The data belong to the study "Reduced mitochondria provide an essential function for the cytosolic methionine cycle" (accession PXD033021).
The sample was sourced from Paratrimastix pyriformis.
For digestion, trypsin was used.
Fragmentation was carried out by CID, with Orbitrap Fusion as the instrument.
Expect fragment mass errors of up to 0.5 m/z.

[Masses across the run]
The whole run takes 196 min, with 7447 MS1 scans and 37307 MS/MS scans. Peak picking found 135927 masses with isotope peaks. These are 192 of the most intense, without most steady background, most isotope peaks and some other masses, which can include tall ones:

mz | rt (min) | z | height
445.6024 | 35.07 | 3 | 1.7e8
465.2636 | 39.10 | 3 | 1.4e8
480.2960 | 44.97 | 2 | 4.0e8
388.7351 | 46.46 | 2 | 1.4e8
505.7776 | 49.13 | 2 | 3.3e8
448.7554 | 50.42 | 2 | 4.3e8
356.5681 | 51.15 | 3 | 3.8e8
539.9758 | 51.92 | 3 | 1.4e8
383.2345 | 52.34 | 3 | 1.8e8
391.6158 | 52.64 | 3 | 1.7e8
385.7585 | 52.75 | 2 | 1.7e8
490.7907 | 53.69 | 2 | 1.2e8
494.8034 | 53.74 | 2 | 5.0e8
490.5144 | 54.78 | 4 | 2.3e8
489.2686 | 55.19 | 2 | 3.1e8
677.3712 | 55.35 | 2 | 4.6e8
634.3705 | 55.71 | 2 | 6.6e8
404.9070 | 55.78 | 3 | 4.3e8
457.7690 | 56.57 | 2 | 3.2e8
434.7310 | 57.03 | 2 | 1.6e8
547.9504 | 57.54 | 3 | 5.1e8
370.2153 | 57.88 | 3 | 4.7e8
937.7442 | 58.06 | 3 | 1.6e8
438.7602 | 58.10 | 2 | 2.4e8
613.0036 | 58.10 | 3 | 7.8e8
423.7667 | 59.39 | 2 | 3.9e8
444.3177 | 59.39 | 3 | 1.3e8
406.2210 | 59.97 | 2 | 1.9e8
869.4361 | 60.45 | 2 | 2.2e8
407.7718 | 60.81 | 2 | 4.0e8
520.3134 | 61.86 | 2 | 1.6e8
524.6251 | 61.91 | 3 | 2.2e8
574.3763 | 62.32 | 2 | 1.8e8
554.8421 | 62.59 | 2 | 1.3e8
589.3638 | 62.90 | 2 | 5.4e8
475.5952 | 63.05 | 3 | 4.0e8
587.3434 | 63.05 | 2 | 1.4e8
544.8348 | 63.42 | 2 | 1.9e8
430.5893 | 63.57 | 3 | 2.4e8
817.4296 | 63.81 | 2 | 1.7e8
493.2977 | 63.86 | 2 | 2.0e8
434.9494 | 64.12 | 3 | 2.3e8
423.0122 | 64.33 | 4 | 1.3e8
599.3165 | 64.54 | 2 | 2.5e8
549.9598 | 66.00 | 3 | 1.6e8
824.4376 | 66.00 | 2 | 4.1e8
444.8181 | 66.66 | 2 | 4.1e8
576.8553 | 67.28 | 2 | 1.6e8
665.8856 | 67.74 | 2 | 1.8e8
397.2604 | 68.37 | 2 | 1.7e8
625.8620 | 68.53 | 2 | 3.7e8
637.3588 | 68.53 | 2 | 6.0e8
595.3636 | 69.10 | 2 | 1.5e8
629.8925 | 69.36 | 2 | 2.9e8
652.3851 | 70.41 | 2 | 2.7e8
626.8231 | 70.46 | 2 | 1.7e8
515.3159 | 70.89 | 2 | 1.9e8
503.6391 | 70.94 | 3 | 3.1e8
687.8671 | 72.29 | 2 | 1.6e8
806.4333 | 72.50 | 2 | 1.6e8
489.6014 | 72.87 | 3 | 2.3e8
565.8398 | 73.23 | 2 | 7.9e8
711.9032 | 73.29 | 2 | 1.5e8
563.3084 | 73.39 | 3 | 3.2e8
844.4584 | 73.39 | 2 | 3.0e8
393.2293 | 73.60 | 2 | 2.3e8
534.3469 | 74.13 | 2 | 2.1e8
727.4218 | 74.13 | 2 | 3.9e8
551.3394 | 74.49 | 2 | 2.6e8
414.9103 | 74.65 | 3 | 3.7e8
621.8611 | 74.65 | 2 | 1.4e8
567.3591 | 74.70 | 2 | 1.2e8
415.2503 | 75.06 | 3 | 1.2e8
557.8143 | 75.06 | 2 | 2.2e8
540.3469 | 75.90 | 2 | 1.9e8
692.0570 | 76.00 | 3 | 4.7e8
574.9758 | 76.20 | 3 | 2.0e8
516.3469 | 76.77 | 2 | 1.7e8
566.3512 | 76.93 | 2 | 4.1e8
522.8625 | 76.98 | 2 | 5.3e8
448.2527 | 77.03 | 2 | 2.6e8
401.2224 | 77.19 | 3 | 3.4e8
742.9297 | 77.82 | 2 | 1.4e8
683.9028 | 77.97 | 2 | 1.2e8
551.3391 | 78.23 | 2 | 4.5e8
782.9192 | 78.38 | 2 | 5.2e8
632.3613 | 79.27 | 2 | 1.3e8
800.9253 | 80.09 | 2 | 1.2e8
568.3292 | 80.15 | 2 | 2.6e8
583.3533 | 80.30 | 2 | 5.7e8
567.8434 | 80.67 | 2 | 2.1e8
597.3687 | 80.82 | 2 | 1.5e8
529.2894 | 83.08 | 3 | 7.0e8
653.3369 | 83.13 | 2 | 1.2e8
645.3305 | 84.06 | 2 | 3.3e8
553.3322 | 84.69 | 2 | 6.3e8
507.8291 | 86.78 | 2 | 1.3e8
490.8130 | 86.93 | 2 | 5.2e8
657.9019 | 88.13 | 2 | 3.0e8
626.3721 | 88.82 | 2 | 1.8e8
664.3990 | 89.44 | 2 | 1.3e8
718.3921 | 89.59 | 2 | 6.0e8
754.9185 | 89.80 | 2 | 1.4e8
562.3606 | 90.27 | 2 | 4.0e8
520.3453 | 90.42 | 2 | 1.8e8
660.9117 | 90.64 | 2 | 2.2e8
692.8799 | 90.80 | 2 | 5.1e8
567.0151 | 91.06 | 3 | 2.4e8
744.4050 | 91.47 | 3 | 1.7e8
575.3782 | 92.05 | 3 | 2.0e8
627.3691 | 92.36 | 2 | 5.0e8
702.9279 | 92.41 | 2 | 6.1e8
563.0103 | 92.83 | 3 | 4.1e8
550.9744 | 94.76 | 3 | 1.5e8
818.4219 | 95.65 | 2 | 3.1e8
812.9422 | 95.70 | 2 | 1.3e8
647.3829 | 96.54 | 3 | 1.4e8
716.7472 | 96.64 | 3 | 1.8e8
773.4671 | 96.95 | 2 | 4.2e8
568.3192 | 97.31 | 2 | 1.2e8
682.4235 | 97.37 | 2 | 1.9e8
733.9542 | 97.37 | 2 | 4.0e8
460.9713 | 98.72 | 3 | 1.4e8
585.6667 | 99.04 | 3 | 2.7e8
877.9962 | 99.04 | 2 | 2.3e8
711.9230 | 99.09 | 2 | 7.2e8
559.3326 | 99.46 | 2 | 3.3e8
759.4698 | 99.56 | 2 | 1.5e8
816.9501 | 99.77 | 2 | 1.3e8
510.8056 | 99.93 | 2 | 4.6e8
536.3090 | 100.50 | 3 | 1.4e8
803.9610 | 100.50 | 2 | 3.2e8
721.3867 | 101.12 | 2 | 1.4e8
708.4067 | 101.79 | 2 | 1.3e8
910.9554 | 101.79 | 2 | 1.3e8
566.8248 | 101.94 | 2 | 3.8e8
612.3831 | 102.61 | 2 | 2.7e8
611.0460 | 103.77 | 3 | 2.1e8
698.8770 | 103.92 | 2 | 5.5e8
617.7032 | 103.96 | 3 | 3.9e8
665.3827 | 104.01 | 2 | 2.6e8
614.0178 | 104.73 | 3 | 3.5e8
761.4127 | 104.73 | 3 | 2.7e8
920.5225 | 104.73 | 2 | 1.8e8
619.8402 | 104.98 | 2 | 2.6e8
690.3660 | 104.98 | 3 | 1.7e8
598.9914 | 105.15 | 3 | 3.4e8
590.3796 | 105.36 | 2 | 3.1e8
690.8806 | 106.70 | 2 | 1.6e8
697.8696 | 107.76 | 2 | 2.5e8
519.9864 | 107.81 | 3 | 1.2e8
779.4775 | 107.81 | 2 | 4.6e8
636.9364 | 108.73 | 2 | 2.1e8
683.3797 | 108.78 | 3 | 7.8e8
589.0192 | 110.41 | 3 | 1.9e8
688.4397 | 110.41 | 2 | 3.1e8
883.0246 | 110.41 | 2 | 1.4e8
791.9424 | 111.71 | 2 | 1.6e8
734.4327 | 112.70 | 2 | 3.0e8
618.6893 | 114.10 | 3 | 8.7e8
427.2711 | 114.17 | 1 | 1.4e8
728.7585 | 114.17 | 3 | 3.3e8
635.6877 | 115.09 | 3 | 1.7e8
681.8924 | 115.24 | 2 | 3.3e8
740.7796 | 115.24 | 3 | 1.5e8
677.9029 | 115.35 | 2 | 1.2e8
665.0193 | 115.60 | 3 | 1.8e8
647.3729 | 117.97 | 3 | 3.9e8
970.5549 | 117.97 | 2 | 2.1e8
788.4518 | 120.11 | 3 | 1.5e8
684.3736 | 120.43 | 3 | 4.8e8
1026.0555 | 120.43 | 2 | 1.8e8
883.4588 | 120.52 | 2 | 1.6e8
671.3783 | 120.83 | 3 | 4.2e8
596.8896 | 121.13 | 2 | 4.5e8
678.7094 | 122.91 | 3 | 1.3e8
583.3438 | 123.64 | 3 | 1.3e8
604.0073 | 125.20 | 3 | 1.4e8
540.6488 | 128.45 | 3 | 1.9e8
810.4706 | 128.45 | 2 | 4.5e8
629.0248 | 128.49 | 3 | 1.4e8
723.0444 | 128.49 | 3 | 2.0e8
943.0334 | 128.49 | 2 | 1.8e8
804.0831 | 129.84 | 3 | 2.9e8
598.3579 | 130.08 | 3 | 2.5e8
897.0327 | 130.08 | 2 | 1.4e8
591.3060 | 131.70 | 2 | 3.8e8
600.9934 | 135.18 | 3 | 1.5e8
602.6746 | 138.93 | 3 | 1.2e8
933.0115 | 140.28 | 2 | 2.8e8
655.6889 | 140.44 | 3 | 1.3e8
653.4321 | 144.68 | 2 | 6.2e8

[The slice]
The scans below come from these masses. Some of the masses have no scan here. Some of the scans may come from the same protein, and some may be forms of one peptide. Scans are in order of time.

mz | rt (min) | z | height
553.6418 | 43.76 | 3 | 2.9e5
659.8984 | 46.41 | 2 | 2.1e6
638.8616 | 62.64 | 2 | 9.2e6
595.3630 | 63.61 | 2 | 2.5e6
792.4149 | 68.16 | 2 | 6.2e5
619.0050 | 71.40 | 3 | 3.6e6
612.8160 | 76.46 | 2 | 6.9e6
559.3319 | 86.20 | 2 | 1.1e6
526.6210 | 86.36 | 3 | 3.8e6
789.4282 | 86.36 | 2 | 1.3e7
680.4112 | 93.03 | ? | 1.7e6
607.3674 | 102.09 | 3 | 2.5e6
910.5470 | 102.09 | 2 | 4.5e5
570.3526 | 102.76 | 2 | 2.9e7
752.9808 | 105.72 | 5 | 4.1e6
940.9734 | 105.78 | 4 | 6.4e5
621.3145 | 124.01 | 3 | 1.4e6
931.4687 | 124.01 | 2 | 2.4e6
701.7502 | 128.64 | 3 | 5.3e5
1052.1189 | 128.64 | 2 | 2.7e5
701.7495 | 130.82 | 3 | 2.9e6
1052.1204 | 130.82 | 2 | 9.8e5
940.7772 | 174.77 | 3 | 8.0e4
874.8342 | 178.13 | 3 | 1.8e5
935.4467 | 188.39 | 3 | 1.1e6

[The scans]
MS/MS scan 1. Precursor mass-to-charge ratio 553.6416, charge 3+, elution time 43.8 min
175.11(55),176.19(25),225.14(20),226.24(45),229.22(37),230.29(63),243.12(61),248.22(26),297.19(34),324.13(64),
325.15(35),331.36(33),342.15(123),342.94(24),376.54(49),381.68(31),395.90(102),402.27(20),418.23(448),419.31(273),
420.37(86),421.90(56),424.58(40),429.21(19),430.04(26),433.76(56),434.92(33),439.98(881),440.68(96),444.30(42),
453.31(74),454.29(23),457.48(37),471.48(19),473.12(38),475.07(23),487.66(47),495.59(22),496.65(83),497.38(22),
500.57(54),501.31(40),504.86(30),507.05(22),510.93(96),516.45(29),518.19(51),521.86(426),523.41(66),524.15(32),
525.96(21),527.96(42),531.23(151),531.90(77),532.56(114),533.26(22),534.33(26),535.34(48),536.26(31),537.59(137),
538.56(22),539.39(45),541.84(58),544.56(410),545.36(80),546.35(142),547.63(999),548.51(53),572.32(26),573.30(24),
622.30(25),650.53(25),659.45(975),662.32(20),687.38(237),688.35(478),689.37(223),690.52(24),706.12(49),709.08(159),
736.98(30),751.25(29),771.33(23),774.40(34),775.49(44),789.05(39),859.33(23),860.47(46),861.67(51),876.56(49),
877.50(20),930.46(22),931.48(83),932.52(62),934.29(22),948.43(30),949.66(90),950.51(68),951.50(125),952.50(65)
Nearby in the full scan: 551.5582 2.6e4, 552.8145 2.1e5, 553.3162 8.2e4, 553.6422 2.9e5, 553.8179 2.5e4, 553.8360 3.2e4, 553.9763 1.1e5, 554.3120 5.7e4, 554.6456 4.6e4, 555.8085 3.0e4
Interpretation: unknown

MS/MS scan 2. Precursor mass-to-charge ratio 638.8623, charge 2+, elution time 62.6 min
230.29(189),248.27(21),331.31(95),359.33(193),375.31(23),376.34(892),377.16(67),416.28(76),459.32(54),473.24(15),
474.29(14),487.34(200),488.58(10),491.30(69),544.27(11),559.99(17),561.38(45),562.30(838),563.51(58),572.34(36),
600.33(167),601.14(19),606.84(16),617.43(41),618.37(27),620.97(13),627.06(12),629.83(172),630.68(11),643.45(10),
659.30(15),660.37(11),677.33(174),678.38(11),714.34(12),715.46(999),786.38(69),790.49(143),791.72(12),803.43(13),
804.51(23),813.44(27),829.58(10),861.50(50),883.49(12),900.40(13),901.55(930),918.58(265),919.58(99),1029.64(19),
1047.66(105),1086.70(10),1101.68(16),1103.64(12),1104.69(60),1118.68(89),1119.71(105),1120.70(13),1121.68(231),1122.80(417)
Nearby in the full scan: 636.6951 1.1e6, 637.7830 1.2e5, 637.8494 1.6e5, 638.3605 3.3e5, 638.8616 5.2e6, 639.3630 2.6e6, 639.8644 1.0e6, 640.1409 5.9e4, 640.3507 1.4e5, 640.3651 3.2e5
Interpretation: [TMT6plex]-EGALDADK[TMT6plex] [99%]
Peaks accounted for:
mz,ion
715.46,b5
901.55,b7
376.34,y1
562.30,y3
918.58,y7
487.34,b3
359.33,b1 or y1-NH3
677.33,y4
629.83,prec-H2O^2
600.33,b4
790.49,y5
919.58,y7 iso1
331.31,a1
416.28,b2
491.30,y2
786.38,b6
377.16,y1 iso1
459.32,a3
861.50,y6
572.34,a4
601.14,b4 iso1
678.38,y4 iso1

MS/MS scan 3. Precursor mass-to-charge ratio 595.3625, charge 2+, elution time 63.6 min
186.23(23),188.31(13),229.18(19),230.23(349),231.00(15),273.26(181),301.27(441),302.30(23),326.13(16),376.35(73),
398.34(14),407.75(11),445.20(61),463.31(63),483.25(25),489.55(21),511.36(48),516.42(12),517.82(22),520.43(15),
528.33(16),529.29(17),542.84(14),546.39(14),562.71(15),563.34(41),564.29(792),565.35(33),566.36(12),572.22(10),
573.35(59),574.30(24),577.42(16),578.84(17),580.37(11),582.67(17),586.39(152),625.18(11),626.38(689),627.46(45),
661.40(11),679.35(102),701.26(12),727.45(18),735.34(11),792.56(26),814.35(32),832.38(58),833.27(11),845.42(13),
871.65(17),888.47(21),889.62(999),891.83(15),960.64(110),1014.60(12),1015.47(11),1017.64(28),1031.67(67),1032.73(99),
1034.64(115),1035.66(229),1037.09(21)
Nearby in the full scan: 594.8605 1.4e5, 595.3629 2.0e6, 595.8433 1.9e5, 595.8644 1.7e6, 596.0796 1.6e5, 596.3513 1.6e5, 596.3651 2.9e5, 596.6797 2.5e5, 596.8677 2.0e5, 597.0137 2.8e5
Interpretation: [TMT6plex]-APIDTSK[TMT6plex] [99%]
Peaks accounted for:
mz,ion
889.62,y6
564.29,y3
626.38,b4
301.27,b1
273.26,a1
586.39,prec-H2O^2
679.35,y4
376.35,y1
463.31,y2
511.36,b3
627.46,b4 iso1
565.35,y3 iso1
814.35,b6
792.56,y5
483.25,a3

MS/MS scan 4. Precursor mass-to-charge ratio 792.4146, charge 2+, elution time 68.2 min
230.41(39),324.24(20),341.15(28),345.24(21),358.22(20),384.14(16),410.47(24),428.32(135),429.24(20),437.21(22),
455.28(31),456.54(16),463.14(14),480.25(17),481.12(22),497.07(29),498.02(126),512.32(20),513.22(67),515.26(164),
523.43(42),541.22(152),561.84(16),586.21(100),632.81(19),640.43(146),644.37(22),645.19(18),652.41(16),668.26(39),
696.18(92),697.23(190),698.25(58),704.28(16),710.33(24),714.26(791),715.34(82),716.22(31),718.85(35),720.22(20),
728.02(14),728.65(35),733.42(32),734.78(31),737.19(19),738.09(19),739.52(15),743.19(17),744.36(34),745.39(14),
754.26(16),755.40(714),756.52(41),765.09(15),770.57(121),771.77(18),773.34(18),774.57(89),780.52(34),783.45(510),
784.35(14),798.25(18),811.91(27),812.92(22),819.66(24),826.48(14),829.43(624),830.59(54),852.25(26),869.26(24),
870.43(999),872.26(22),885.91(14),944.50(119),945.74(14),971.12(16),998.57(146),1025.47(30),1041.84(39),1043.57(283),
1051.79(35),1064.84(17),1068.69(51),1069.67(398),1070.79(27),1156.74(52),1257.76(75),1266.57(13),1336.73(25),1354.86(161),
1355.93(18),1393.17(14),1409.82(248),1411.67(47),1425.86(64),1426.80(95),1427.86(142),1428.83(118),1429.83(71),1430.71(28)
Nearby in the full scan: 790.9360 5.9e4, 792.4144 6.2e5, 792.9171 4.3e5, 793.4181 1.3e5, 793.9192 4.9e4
Interpretation: [TMT6plex]-PTIVDDQAPQDR [99%]
Peaks accounted for:
mz,ion
870.43,b6
714.26,y6
755.40,b5
829.43,y7
783.45,prec-H2O^2
1069.67,b8
1043.57,y9
1409.82,b11
697.23,y6-NH3
515.26,y4
541.22,b3
998.57,b7
640.43,b4
428.32,b2
944.50,y8
586.21,y5
715.34,y6 iso1
1257.76,y11
698.25,y6-NH3 iso1
830.59,y7 iso1
1156.74,y10
523.43,b3-H2O
756.52,b5 iso1
1025.47,y9-H2O
1070.79,b8 iso1
410.47,b2-H2O
429.24,b2 iso1

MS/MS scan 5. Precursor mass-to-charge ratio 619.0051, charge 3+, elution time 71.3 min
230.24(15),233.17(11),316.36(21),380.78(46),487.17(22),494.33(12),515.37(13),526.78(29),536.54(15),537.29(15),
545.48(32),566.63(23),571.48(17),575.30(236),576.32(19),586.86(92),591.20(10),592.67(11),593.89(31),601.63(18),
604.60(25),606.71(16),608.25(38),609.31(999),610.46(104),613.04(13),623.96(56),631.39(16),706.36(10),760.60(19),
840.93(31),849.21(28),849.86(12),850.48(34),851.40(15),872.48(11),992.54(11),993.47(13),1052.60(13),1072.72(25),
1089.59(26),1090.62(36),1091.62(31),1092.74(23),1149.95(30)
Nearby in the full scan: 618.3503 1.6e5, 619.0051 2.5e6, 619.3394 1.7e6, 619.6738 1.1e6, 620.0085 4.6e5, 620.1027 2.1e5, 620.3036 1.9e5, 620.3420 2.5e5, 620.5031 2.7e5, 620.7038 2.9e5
Interpretation: [TMT6plex]-TYDPPYEEVK[TMT6plex]R [99%]
Peaks accounted for:
mz,ion
609.31,b3
575.30,y7^2
610.46,b3 iso1
623.96,y8^2
380.78,y4^2
840.93,b10^2
1149.95,y7
526.78,y6^2
566.63,y7-H2O^2
316.36,y3^2

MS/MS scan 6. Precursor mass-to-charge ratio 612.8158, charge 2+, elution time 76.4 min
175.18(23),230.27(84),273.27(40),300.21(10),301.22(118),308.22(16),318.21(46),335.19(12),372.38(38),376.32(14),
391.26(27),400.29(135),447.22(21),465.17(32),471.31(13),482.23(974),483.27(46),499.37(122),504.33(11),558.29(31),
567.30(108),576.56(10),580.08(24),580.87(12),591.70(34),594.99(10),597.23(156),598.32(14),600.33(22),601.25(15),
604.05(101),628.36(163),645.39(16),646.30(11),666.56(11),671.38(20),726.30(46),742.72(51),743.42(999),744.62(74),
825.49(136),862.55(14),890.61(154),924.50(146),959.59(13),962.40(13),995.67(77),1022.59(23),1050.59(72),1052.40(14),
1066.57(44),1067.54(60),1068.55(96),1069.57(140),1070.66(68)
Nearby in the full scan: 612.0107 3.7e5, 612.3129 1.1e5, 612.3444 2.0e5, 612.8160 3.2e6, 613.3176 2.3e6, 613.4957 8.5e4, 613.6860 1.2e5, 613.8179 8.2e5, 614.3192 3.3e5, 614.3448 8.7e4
Interpretation: [TMT6plex]-AVVEDFC[Carbamidomethyl]R [99%]
Peaks accounted for:
mz,ion
743.42,b5
482.23,y3
628.36,b4
597.23,y4
890.61,b6
924.50,y7
825.49,y6
400.29,b2
499.37,b3
301.22,b1
604.05,prec-H2O^2
1050.59,b7
318.21,y2-NH3
483.27,y3 iso1
726.30,y5
273.27,a1
372.38,a2
465.17,y3-NH3
1022.59,a7
175.18,y1
600.33,a4
598.32,y4 iso1
335.19,y2

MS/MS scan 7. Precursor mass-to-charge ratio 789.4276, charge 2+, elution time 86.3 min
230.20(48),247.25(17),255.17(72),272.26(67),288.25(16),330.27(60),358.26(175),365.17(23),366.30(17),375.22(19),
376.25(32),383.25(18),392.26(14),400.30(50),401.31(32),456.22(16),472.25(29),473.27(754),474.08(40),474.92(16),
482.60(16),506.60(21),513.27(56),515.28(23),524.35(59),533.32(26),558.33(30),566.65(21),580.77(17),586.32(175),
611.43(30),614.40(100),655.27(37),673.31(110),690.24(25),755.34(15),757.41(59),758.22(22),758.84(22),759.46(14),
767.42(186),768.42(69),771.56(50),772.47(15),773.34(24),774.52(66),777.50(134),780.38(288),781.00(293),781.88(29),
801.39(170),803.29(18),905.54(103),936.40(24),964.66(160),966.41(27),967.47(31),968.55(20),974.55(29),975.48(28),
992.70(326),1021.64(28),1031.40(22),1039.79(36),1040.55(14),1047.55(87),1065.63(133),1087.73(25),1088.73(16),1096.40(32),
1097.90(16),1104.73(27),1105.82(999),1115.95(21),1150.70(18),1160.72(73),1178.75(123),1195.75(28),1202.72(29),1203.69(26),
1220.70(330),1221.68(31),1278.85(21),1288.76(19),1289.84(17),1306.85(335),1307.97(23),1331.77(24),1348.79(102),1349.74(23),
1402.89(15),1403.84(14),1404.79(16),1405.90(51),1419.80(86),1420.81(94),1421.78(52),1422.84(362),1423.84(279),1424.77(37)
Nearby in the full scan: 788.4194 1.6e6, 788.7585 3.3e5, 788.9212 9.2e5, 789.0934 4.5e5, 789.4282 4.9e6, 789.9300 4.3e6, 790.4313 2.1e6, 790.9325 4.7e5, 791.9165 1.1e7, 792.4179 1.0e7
Interpretation: [TMT6plex]-QDLSQYTLQPR [99%]
Peaks accounted for:
mz,ion
1105.82,y9
473.27,b2
1306.85,b9
1220.70,y10
992.70,y8
780.38,prec-H2O^2
586.32,b3
358.26,b1
801.39,b5
964.66,b6
777.50,y6
1065.63,b7
1178.75,b8
673.31,b4
905.54,y7
614.40,y5
1047.55,b7-H2O
1160.72,b8-H2O
255.17,y2-NH3
272.26,y2
330.27,a1
513.27,y4
400.30,y3
474.08,b2 iso1
1221.68,y10 iso1
558.33,a3
974.55,y8-H2O
1202.72,y10-H2O
1087.73,y9-H2O
1307.97,b9 iso1

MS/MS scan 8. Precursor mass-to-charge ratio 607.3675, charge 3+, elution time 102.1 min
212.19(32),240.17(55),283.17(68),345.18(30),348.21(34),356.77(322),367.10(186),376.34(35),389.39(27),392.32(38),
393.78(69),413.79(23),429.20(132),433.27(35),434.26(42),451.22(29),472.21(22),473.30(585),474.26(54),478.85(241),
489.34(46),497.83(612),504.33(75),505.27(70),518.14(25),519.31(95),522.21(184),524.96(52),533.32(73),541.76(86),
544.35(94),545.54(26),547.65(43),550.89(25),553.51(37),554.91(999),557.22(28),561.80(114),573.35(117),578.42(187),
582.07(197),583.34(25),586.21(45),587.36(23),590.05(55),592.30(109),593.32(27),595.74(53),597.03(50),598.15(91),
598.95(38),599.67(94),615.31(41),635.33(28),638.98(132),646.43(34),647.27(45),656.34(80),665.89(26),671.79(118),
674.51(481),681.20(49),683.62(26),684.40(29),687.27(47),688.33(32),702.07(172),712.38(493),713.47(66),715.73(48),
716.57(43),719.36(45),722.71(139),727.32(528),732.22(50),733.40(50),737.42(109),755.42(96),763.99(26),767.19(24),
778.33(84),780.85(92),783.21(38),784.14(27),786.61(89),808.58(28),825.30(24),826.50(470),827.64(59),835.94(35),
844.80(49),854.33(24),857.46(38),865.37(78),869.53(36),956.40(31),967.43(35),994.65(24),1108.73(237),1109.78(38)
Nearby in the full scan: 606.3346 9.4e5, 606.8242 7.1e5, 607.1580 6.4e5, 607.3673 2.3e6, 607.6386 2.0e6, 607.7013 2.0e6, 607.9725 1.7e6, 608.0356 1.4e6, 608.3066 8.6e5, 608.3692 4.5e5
Interpretation: [TMT6plex]-VMPVVAPNAPAAPK[TMT6plex] [99%]
Peaks accounted for:
mz,ion
554.91,b9^2
497.83,y8^2
473.30,y2
712.38,y5
674.51,b12^2
826.50,b6
356.77,y5^2
1108.73,b9
722.71,b13^2
638.98,b11^2
737.42,b5-H2O
755.42,b5
519.31,b8^2
544.35,y3
656.34,b4
533.32,y9^2
713.47,y5 iso1
827.64,b6 iso1
474.26,y2 iso1
615.31,y4
1109.78,b9 iso1
376.34,y1
557.22,b3
545.54,y3 iso1
994.65,y8

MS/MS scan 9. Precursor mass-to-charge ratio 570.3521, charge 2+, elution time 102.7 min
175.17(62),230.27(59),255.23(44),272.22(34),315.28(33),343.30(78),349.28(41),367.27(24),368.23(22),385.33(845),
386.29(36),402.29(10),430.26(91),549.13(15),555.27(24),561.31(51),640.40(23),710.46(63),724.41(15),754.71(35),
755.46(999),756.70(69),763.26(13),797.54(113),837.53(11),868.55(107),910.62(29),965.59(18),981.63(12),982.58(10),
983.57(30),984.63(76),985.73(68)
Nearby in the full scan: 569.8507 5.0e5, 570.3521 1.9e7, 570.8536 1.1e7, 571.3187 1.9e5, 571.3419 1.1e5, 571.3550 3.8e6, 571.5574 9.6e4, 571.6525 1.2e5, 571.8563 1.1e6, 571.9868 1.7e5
Interpretation: [TMT6plex]-LSPLDLPR [95%]
Peaks accounted for:
mz,ion
755.46,b5
385.33,y3
797.54,y7
868.55,b6
430.26,b2
343.30,b1
710.46,y6
175.17,y1
561.31,prec-H2O^2
255.23,y2-NH3
386.29,y3 iso1
272.22,y2
315.28,a1
367.27,y3-H2O
640.40,b4
965.59,b7
402.29,a2

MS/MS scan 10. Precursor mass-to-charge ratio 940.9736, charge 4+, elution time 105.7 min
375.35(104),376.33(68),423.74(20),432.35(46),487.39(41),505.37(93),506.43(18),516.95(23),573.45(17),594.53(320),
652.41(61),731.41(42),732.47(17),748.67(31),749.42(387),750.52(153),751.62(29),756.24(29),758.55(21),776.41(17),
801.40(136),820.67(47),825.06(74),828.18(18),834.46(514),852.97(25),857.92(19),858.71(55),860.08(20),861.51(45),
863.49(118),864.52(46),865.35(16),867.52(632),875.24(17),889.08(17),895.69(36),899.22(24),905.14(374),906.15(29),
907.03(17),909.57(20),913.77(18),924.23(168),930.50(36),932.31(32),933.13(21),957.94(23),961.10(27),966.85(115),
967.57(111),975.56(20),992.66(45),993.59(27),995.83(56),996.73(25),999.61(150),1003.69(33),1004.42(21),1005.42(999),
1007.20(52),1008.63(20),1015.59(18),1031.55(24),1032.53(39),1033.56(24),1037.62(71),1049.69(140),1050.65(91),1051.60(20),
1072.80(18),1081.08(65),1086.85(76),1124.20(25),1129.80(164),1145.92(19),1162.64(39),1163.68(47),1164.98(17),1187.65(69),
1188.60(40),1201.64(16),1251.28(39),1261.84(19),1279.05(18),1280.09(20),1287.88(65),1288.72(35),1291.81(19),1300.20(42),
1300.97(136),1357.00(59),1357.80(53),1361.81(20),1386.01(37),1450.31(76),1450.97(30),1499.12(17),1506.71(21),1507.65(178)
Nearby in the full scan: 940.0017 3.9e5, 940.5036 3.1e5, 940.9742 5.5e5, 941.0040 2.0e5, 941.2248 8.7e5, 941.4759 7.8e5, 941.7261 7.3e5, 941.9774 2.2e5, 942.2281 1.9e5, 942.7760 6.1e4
Interpretation: [TMT6plex]-IRDAEEEDPIIEHNDHEEVVLGENPFEK[TMT6plex] [99%]
Peaks accounted for:
mz,ion
867.52,b20^3
834.46,b19^3
749.42,y4
905.14,b21^3
594.53,b8^2
924.23,b22^3
750.52,y4 iso1
1049.69,y7
801.40,b18^3
863.49,y5
966.85,b23^3
375.35,y4^2
505.37,y2
1050.65,y7 iso1
1187.65,b8
1287.88,y20^2
652.41,y3
864.52,y5 iso1
432.35,y5^2
992.66,y6
1300.20,b20^2
487.39,y2-H2O
1188.60,b8 iso1
1162.64,y8
1032.53,y7-NH3
1003.69,b15^2
993.59,y6 iso1
1033.56,y7-NH3 iso1
1031.55,y7-H2O
506.43,y2 iso1

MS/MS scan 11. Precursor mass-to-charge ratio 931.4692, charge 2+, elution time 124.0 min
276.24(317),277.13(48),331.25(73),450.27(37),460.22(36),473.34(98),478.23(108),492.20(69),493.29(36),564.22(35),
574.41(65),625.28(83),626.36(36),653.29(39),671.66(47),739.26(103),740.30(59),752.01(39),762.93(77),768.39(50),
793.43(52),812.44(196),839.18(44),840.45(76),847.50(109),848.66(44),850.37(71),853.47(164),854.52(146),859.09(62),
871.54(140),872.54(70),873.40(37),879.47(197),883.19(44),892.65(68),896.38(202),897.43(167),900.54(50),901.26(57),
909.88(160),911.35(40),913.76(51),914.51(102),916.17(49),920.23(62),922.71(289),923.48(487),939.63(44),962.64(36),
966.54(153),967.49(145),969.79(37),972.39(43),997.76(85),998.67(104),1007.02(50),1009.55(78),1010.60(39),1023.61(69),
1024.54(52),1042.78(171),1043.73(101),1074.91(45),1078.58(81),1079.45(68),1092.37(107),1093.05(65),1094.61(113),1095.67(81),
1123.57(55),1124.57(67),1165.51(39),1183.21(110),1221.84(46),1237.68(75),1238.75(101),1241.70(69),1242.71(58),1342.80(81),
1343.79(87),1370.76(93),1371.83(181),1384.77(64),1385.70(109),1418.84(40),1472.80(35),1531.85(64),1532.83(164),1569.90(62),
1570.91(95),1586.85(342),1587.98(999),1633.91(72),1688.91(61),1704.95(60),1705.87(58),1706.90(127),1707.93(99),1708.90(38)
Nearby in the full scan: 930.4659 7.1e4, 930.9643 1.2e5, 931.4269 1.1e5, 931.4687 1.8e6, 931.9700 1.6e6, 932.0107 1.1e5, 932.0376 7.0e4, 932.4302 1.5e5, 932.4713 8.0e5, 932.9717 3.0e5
Interpretation: [TMT6plex]-TFFNNIGAFETDTR [99%]
Peaks accounted for:
mz,ion
1586.85,b12
276.24,y2
922.71,prec-H2O^2
896.38,y8
879.47,y8-NH3
853.47,b5
966.54,b6
1094.61,b8
478.23,b2
1370.76,b10
625.28,b3
1095.67,b8 iso1
1009.55,y9
1237.68,y11
331.25,b1
492.20,y4
1023.61,b7
1241.70,b9
1531.85,y13
1384.77,y12
1242.71,b9 iso1
1123.57,y10
1024.54,b7 iso1
768.39,y6
1010.60,y9 iso1
450.27,a2
460.22,b2-H2O
626.36,b3 iso1

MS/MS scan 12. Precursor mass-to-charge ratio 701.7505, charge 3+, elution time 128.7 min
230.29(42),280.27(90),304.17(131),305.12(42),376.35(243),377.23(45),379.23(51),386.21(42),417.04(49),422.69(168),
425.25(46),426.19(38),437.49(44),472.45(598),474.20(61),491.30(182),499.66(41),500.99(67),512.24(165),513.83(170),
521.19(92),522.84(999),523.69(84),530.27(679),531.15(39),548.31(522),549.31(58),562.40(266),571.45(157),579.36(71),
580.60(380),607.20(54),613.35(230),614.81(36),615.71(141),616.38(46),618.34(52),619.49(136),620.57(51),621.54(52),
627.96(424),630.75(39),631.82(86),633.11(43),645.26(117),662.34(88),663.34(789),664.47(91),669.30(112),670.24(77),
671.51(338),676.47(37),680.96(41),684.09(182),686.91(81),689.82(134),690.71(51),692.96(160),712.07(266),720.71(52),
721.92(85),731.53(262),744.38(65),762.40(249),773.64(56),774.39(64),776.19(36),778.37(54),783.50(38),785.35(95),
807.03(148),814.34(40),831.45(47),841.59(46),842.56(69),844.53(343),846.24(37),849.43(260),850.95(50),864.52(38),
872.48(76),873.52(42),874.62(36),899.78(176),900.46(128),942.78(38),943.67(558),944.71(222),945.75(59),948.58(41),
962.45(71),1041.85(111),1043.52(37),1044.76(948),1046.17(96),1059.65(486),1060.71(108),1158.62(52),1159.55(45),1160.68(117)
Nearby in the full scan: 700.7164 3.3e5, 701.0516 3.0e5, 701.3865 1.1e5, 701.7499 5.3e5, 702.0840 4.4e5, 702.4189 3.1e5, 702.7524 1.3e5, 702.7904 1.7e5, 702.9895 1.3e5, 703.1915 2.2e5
Interpretation: [TMT6plex]-VSTTLIVTPISVN[Deamidated]GDK[TMT6plex] [99%]
Peaks accounted for:
mz,ion
522.84,b8^2
1044.76,b8
663.34,y4
530.27,y8^2
472.45,b7^2
943.67,b7
548.31,y3
1059.65,y8
627.96,b10^2
580.60,y9^2
844.53,b6 or y14^2
671.51,b11^2
562.40,b9-H2O^2
712.07,b12-H2O^2
731.53,b5
849.43,y6
762.40,y5
376.35,y1
944.71,b7 iso1
491.30,y2
513.83,b8-H2O^2
571.45,b9^2
807.03,b14^2
645.26,y4-H2O
1160.68,y9
1060.71,y8 iso1
664.47,y4 iso1
686.91,y11^2
962.45,y7
744.38,y5-H2O
549.31,y3 iso1
618.34,b4
831.45,y6-H2O
425.25,y6^2
377.23,y1 iso1
864.52,b15^2

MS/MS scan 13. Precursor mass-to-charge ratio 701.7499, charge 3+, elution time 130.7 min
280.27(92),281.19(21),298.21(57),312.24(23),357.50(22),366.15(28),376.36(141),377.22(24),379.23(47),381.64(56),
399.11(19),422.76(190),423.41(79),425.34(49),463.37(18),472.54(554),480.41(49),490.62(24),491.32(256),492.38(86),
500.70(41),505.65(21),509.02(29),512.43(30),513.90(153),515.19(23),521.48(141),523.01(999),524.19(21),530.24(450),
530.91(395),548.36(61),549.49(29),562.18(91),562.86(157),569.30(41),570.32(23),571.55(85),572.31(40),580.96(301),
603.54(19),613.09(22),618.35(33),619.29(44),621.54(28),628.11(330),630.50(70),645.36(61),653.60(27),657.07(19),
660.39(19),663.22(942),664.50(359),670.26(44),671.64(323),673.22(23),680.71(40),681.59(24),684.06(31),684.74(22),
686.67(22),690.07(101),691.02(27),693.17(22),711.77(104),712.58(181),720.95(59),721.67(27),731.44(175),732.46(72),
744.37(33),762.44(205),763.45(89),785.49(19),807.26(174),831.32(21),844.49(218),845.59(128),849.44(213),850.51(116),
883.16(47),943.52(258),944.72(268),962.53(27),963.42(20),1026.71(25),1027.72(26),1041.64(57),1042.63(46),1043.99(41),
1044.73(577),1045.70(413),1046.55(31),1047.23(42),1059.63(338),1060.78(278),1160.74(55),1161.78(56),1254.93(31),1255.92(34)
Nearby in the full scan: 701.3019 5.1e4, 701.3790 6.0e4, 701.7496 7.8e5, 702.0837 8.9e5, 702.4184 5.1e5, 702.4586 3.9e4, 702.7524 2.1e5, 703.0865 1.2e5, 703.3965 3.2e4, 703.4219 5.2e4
The same precursor as scan 12, but 2 min later. Recurring here: that scan's y4, y5, y6, y7, y8, y8^2, y9 and y9^2.
Interpretation: [TMT6plex]-VSTTLIVTPISVN[Deamidated]GDK[TMT6plex] [98%]
Peaks accounted for:
mz,ion
523.01,b8^2
663.22,y4
1044.73,b8
472.54,b7^2
530.24,y8^2
1045.70,b8 iso1
1059.63,y8
628.11,b10^2
671.64,b11^2
580.96,y9^2
1060.78,y8 iso1
943.52,b7
491.32,y2
844.49,b6 or y14^2
849.44,y6
762.44,y5
422.76,b6^2
731.44,b5
807.26,b14^2
513.90,b8-H2O^2
521.48,y8-H2O^2
376.36,y1
850.51,y6 iso1
763.45,y5 iso1
492.38,y2 iso1
571.55,b9^2
732.46,b5 iso1
630.50,y10^2
645.36,y4-H2O
548.36,y3
720.95,b12^2
1160.74,y9
618.35,b4
744.37,y5-H2O
1254.93,b10
549.49,y3 iso1
962.53,y7
377.22,y1 iso1
963.42,y7 iso1

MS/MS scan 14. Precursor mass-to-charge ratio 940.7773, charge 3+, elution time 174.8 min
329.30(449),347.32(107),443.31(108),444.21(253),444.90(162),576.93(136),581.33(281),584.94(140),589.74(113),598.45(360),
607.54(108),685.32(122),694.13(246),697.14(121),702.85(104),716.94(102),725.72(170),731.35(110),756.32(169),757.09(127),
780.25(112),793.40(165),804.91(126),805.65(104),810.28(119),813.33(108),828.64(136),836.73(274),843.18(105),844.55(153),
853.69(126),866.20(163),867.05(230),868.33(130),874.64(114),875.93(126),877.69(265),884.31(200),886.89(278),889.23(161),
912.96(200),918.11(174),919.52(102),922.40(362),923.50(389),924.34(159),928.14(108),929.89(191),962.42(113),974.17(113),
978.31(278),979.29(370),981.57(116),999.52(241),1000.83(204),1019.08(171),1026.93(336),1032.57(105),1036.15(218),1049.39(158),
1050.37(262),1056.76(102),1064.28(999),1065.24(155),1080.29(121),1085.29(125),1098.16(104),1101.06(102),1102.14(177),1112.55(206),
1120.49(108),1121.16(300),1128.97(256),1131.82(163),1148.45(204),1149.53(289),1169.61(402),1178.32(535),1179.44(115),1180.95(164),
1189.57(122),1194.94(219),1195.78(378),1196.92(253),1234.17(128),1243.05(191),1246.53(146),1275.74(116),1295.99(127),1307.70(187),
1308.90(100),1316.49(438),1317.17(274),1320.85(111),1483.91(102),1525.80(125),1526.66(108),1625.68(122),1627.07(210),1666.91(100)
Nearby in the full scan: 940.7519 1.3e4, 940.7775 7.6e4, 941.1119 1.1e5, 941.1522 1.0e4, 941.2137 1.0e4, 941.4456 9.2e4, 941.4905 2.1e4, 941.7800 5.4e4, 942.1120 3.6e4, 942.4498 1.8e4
Interpretation: [Acetyl]-M[Oxidation]EFDLGNLAVFDNTPVDQAQIDGPR [99%]
Peaks accounted for:
mz,ion
1064.28,y20^2
1178.32,y22^2
329.30,y3
1316.49,y24^2
1195.78,y11
922.40,y17^2
598.45,y11^2
581.33,b4
1196.92,y11 iso1
444.21,y4
694.13,b5
999.52,y9
1148.45,b10
884.31,y8
756.32,y7
1049.39,b9
1246.53,b22^2
1525.80,y14
685.32,y6
1625.68,b14
1120.49,y21^2 or a10
813.33,b14^2
1526.66,y14 iso1

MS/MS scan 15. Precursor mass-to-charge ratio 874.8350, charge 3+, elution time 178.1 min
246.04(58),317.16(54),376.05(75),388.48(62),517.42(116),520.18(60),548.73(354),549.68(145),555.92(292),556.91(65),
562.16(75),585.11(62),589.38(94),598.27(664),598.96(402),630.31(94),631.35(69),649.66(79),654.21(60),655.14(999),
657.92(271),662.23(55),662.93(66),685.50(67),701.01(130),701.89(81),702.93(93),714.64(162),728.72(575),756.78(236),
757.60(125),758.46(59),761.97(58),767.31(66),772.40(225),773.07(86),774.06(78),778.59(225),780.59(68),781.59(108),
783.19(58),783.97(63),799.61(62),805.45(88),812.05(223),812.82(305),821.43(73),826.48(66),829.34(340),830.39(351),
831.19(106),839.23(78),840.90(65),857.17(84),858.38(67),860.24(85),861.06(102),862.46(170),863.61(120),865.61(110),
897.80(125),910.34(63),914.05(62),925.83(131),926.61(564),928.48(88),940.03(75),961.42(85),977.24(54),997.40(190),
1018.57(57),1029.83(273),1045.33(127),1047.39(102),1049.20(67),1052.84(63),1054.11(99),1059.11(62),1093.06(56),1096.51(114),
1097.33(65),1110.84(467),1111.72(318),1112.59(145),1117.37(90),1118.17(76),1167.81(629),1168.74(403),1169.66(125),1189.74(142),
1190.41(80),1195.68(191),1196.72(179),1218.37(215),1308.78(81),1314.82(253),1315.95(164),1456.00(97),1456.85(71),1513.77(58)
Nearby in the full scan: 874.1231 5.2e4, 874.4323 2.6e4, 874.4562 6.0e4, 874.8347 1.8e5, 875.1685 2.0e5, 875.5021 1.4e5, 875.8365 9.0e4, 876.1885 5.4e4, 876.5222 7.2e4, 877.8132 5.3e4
Interpretation: [TMT6plex]-SLVGDGAPLGVLFGPQLAAIEAAAR [99%]
Peaks accounted for:
mz,ion
655.14,b12^2
1167.81,y12
728.72,b13^2
926.61,b8
1110.84,y11
1168.74,y12 iso1
829.34,b7
1111.72,y11 iso1
555.92,y11^2
657.92,y13^2
1314.82,y13
772.40,y8
1195.68,b11
997.40,b19^2
1196.72,b11 iso1
1315.95,y13 iso1
714.64,y14^2
897.80,y18^2
517.42,y5
1096.51,b10
1054.11,b20^2
1456.00,b13
630.31,y6
805.45,b15^2
1308.78,b12
1456.85,b13 iso1
388.48,y4
246.04,y2

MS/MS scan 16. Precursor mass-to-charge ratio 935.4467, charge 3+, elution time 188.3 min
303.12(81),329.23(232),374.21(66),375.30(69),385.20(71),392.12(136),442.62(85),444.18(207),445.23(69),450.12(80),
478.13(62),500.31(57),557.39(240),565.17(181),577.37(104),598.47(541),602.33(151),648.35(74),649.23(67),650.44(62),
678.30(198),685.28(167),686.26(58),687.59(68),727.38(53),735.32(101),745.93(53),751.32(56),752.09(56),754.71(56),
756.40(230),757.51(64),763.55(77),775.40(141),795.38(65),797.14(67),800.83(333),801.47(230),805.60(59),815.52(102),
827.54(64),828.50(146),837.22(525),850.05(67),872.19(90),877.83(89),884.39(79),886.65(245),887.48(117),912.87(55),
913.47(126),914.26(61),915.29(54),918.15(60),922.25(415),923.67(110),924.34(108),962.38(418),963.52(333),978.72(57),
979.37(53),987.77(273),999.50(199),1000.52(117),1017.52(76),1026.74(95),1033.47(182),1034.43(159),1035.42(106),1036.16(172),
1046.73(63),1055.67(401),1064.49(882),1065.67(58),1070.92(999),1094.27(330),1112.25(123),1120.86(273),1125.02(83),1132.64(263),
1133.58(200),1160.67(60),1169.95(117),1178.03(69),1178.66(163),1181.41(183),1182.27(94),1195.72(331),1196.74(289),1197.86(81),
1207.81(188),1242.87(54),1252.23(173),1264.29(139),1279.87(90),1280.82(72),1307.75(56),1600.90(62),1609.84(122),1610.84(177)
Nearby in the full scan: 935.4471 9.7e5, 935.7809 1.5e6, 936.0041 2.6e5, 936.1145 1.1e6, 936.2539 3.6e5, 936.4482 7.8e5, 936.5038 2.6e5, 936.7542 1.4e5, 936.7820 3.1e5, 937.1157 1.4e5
Relative to scan 14, the neutral mass is about 15.99 Da lighter. Recurring here: scan 14's y7, y8, y9, y11, y11^2, y17^2, y20^2 and y22^2. Moved by the same mass: that scan's b4 to 565.17, b5 to 678.30, b9 to 1033.47, b10 to 1132.64, b14 to 1609.84.
Interpretation: [Acetyl]-MEFDLGNLAVFDNTPVDQAQIDGPR [99%]
Peaks accounted for:
mz,ion
1064.49,y20^2
598.47,y11^2
837.22,y15^2
962.38,b8
922.25,y17^2
1195.72,y11
1196.74,y11 iso1
1120.86,y21^2
1132.64,b10
886.65,y16^2
557.39,y5
329.23,y3
756.40,y7
444.18,y4
1133.58,b10 iso1
999.50,y9
678.30,b5
1181.41,b21^2
1033.47,b9
565.17,b4
685.28,y6
1609.84,b14
1000.52,y9 iso1
735.32,b6
1026.74,y19-H2O^2
303.12,b2
450.12,b3
884.39,y8
763.55,y14^2
445.23,y4 iso1
1178.03,y22^2
757.51,y7 iso1
805.60,b14^2
686.26,y6 iso1
978.72,y18^2
500.31,y9^2
745.93,b13-H2O^2

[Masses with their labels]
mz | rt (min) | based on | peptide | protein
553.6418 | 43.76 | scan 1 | unlabelled | -
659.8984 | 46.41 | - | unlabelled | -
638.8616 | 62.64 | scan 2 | [TMT6plex]-EGALDADK[TMT6plex] | Ribosomal biogenesis regulatory protein (A0ABQ8UJU4)
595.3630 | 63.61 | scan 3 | [TMT6plex]-APIDTSK[TMT6plex] | Ribosomal biogenesis regulatory protein (A0ABQ8UJU4)
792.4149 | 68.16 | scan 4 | [TMT6plex]-PTIVDDQAPQDR | Serine/threonine-protein phosphatase (A0ABQ8UFR1)
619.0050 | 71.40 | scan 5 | [TMT6plex]-TYDPPYEEVK[TMT6plex]R | Serine/threonine-protein phosphatase (A0ABQ8UFR1)
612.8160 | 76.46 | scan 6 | [TMT6plex]-AVVEDFC[Carbamidomethyl]R | Serine/threonine-protein phosphatase (A0ABQ8UFR1)
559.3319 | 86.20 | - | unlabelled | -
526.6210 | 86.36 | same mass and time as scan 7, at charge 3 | [TMT6plex]-QDLSQYTLQPR | Ribonucleases P/MRP protein subunit RPP25 (A0ABQ8UJH5)
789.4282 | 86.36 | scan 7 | [TMT6plex]-QDLSQYTLQPR | Ribonucleases P/MRP protein subunit RPP25 (A0ABQ8UJH5)
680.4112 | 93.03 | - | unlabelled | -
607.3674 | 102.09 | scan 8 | [TMT6plex]-VMPVVAPNAPAAPK[TMT6plex] | Ribosomal biogenesis regulatory protein (A0ABQ8UJU4)
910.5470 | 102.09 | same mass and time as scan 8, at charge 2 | [TMT6plex]-VMPVVAPNAPAAPK[TMT6plex] | Ribosomal biogenesis regulatory protein (A0ABQ8UJU4)
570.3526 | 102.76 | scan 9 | [TMT6plex]-LSPLDLPR | Ribonucleases P/MRP protein subunit RPP25 (A0ABQ8UJH5)
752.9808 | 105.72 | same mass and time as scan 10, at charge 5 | [TMT6plex]-IRDAEEEDPIIEHNDHEEVVLGENPFEK[TMT6plex] | Ribosomal biogenesis regulatory protein (A0ABQ8UJU4)
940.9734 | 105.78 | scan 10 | [TMT6plex]-IRDAEEEDPIIEHNDHEEVVLGENPFEK[TMT6plex] | Ribosomal biogenesis regulatory protein (A0ABQ8UJU4)
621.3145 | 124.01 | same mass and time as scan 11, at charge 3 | [TMT6plex]-TFFNNIGAFETDTR | Serine/threonine-protein phosphatase (A0ABQ8UFR1)
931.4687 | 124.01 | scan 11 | [TMT6plex]-TFFNNIGAFETDTR | Serine/threonine-protein phosphatase (A0ABQ8UFR1)
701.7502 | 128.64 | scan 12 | [TMT6plex]-VSTTLIVTPISVN[Deamidated]GDK[TMT6plex] | 3-beta hydroxysteroid dehydrogenase (A0ABQ8UQW1)
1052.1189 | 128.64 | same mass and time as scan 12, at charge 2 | [TMT6plex]-VSTTLIVTPISVN[Deamidated]GDK[TMT6plex] | 3-beta hydroxysteroid dehydrogenase (A0ABQ8UQW1)
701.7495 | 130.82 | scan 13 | [TMT6plex]-VSTTLIVTPISVN[Deamidated]GDK[TMT6plex] | 3-beta hydroxysteroid dehydrogenase (A0ABQ8UQW1)
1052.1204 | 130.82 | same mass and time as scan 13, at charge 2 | [TMT6plex]-VSTTLIVTPISVN[Deamidated]GDK[TMT6plex] | 3-beta hydroxysteroid dehydrogenase (A0ABQ8UQW1)
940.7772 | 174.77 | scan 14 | [Acetyl]-M[Oxidation]EFDLGNLAVFDNTPVDQAQIDGPR | Ribosomal biogenesis regulatory protein (A0ABQ8UJU4)
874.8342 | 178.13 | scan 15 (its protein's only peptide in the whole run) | [TMT6plex]-SLVGDGAPLGVLFGPQLAAIEAAAR | Uncharacterized protein (A0ABQ8UUR7) (rests on one peptide)
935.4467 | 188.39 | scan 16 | [Acetyl]-MEFDLGNLAVFDNTPVDQAQIDGPR | Ribosomal biogenesis regulatory protein (A0ABQ8UJU4)

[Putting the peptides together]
- Scans 2, 3, 8, 10, 14 and 16: 5 peptides of Ribosomal biogenesis regulatory protein (PAPYR_5147, A0ABQ8UJU4). These scans cover residues 1-25, 119-146, 207-227 and 284-291 of its 593 residues.
- Scans 4, 5, 6 and 11: 4 peptides of Serine/threonine-protein phosphatase (PAPYR_7373, A0ABQ8UFR1). These scans cover residues 52-65, 500-510, 671-682 and 716-723 of its 844 residues.
- Scans 7 and 9: 2 peptides of Ribonucleases P/MRP protein subunit RPP25 (PAPYR_6540, A0ABQ8UJH5). These scans cover residues 8-18 and 108-115 of its 266 residues.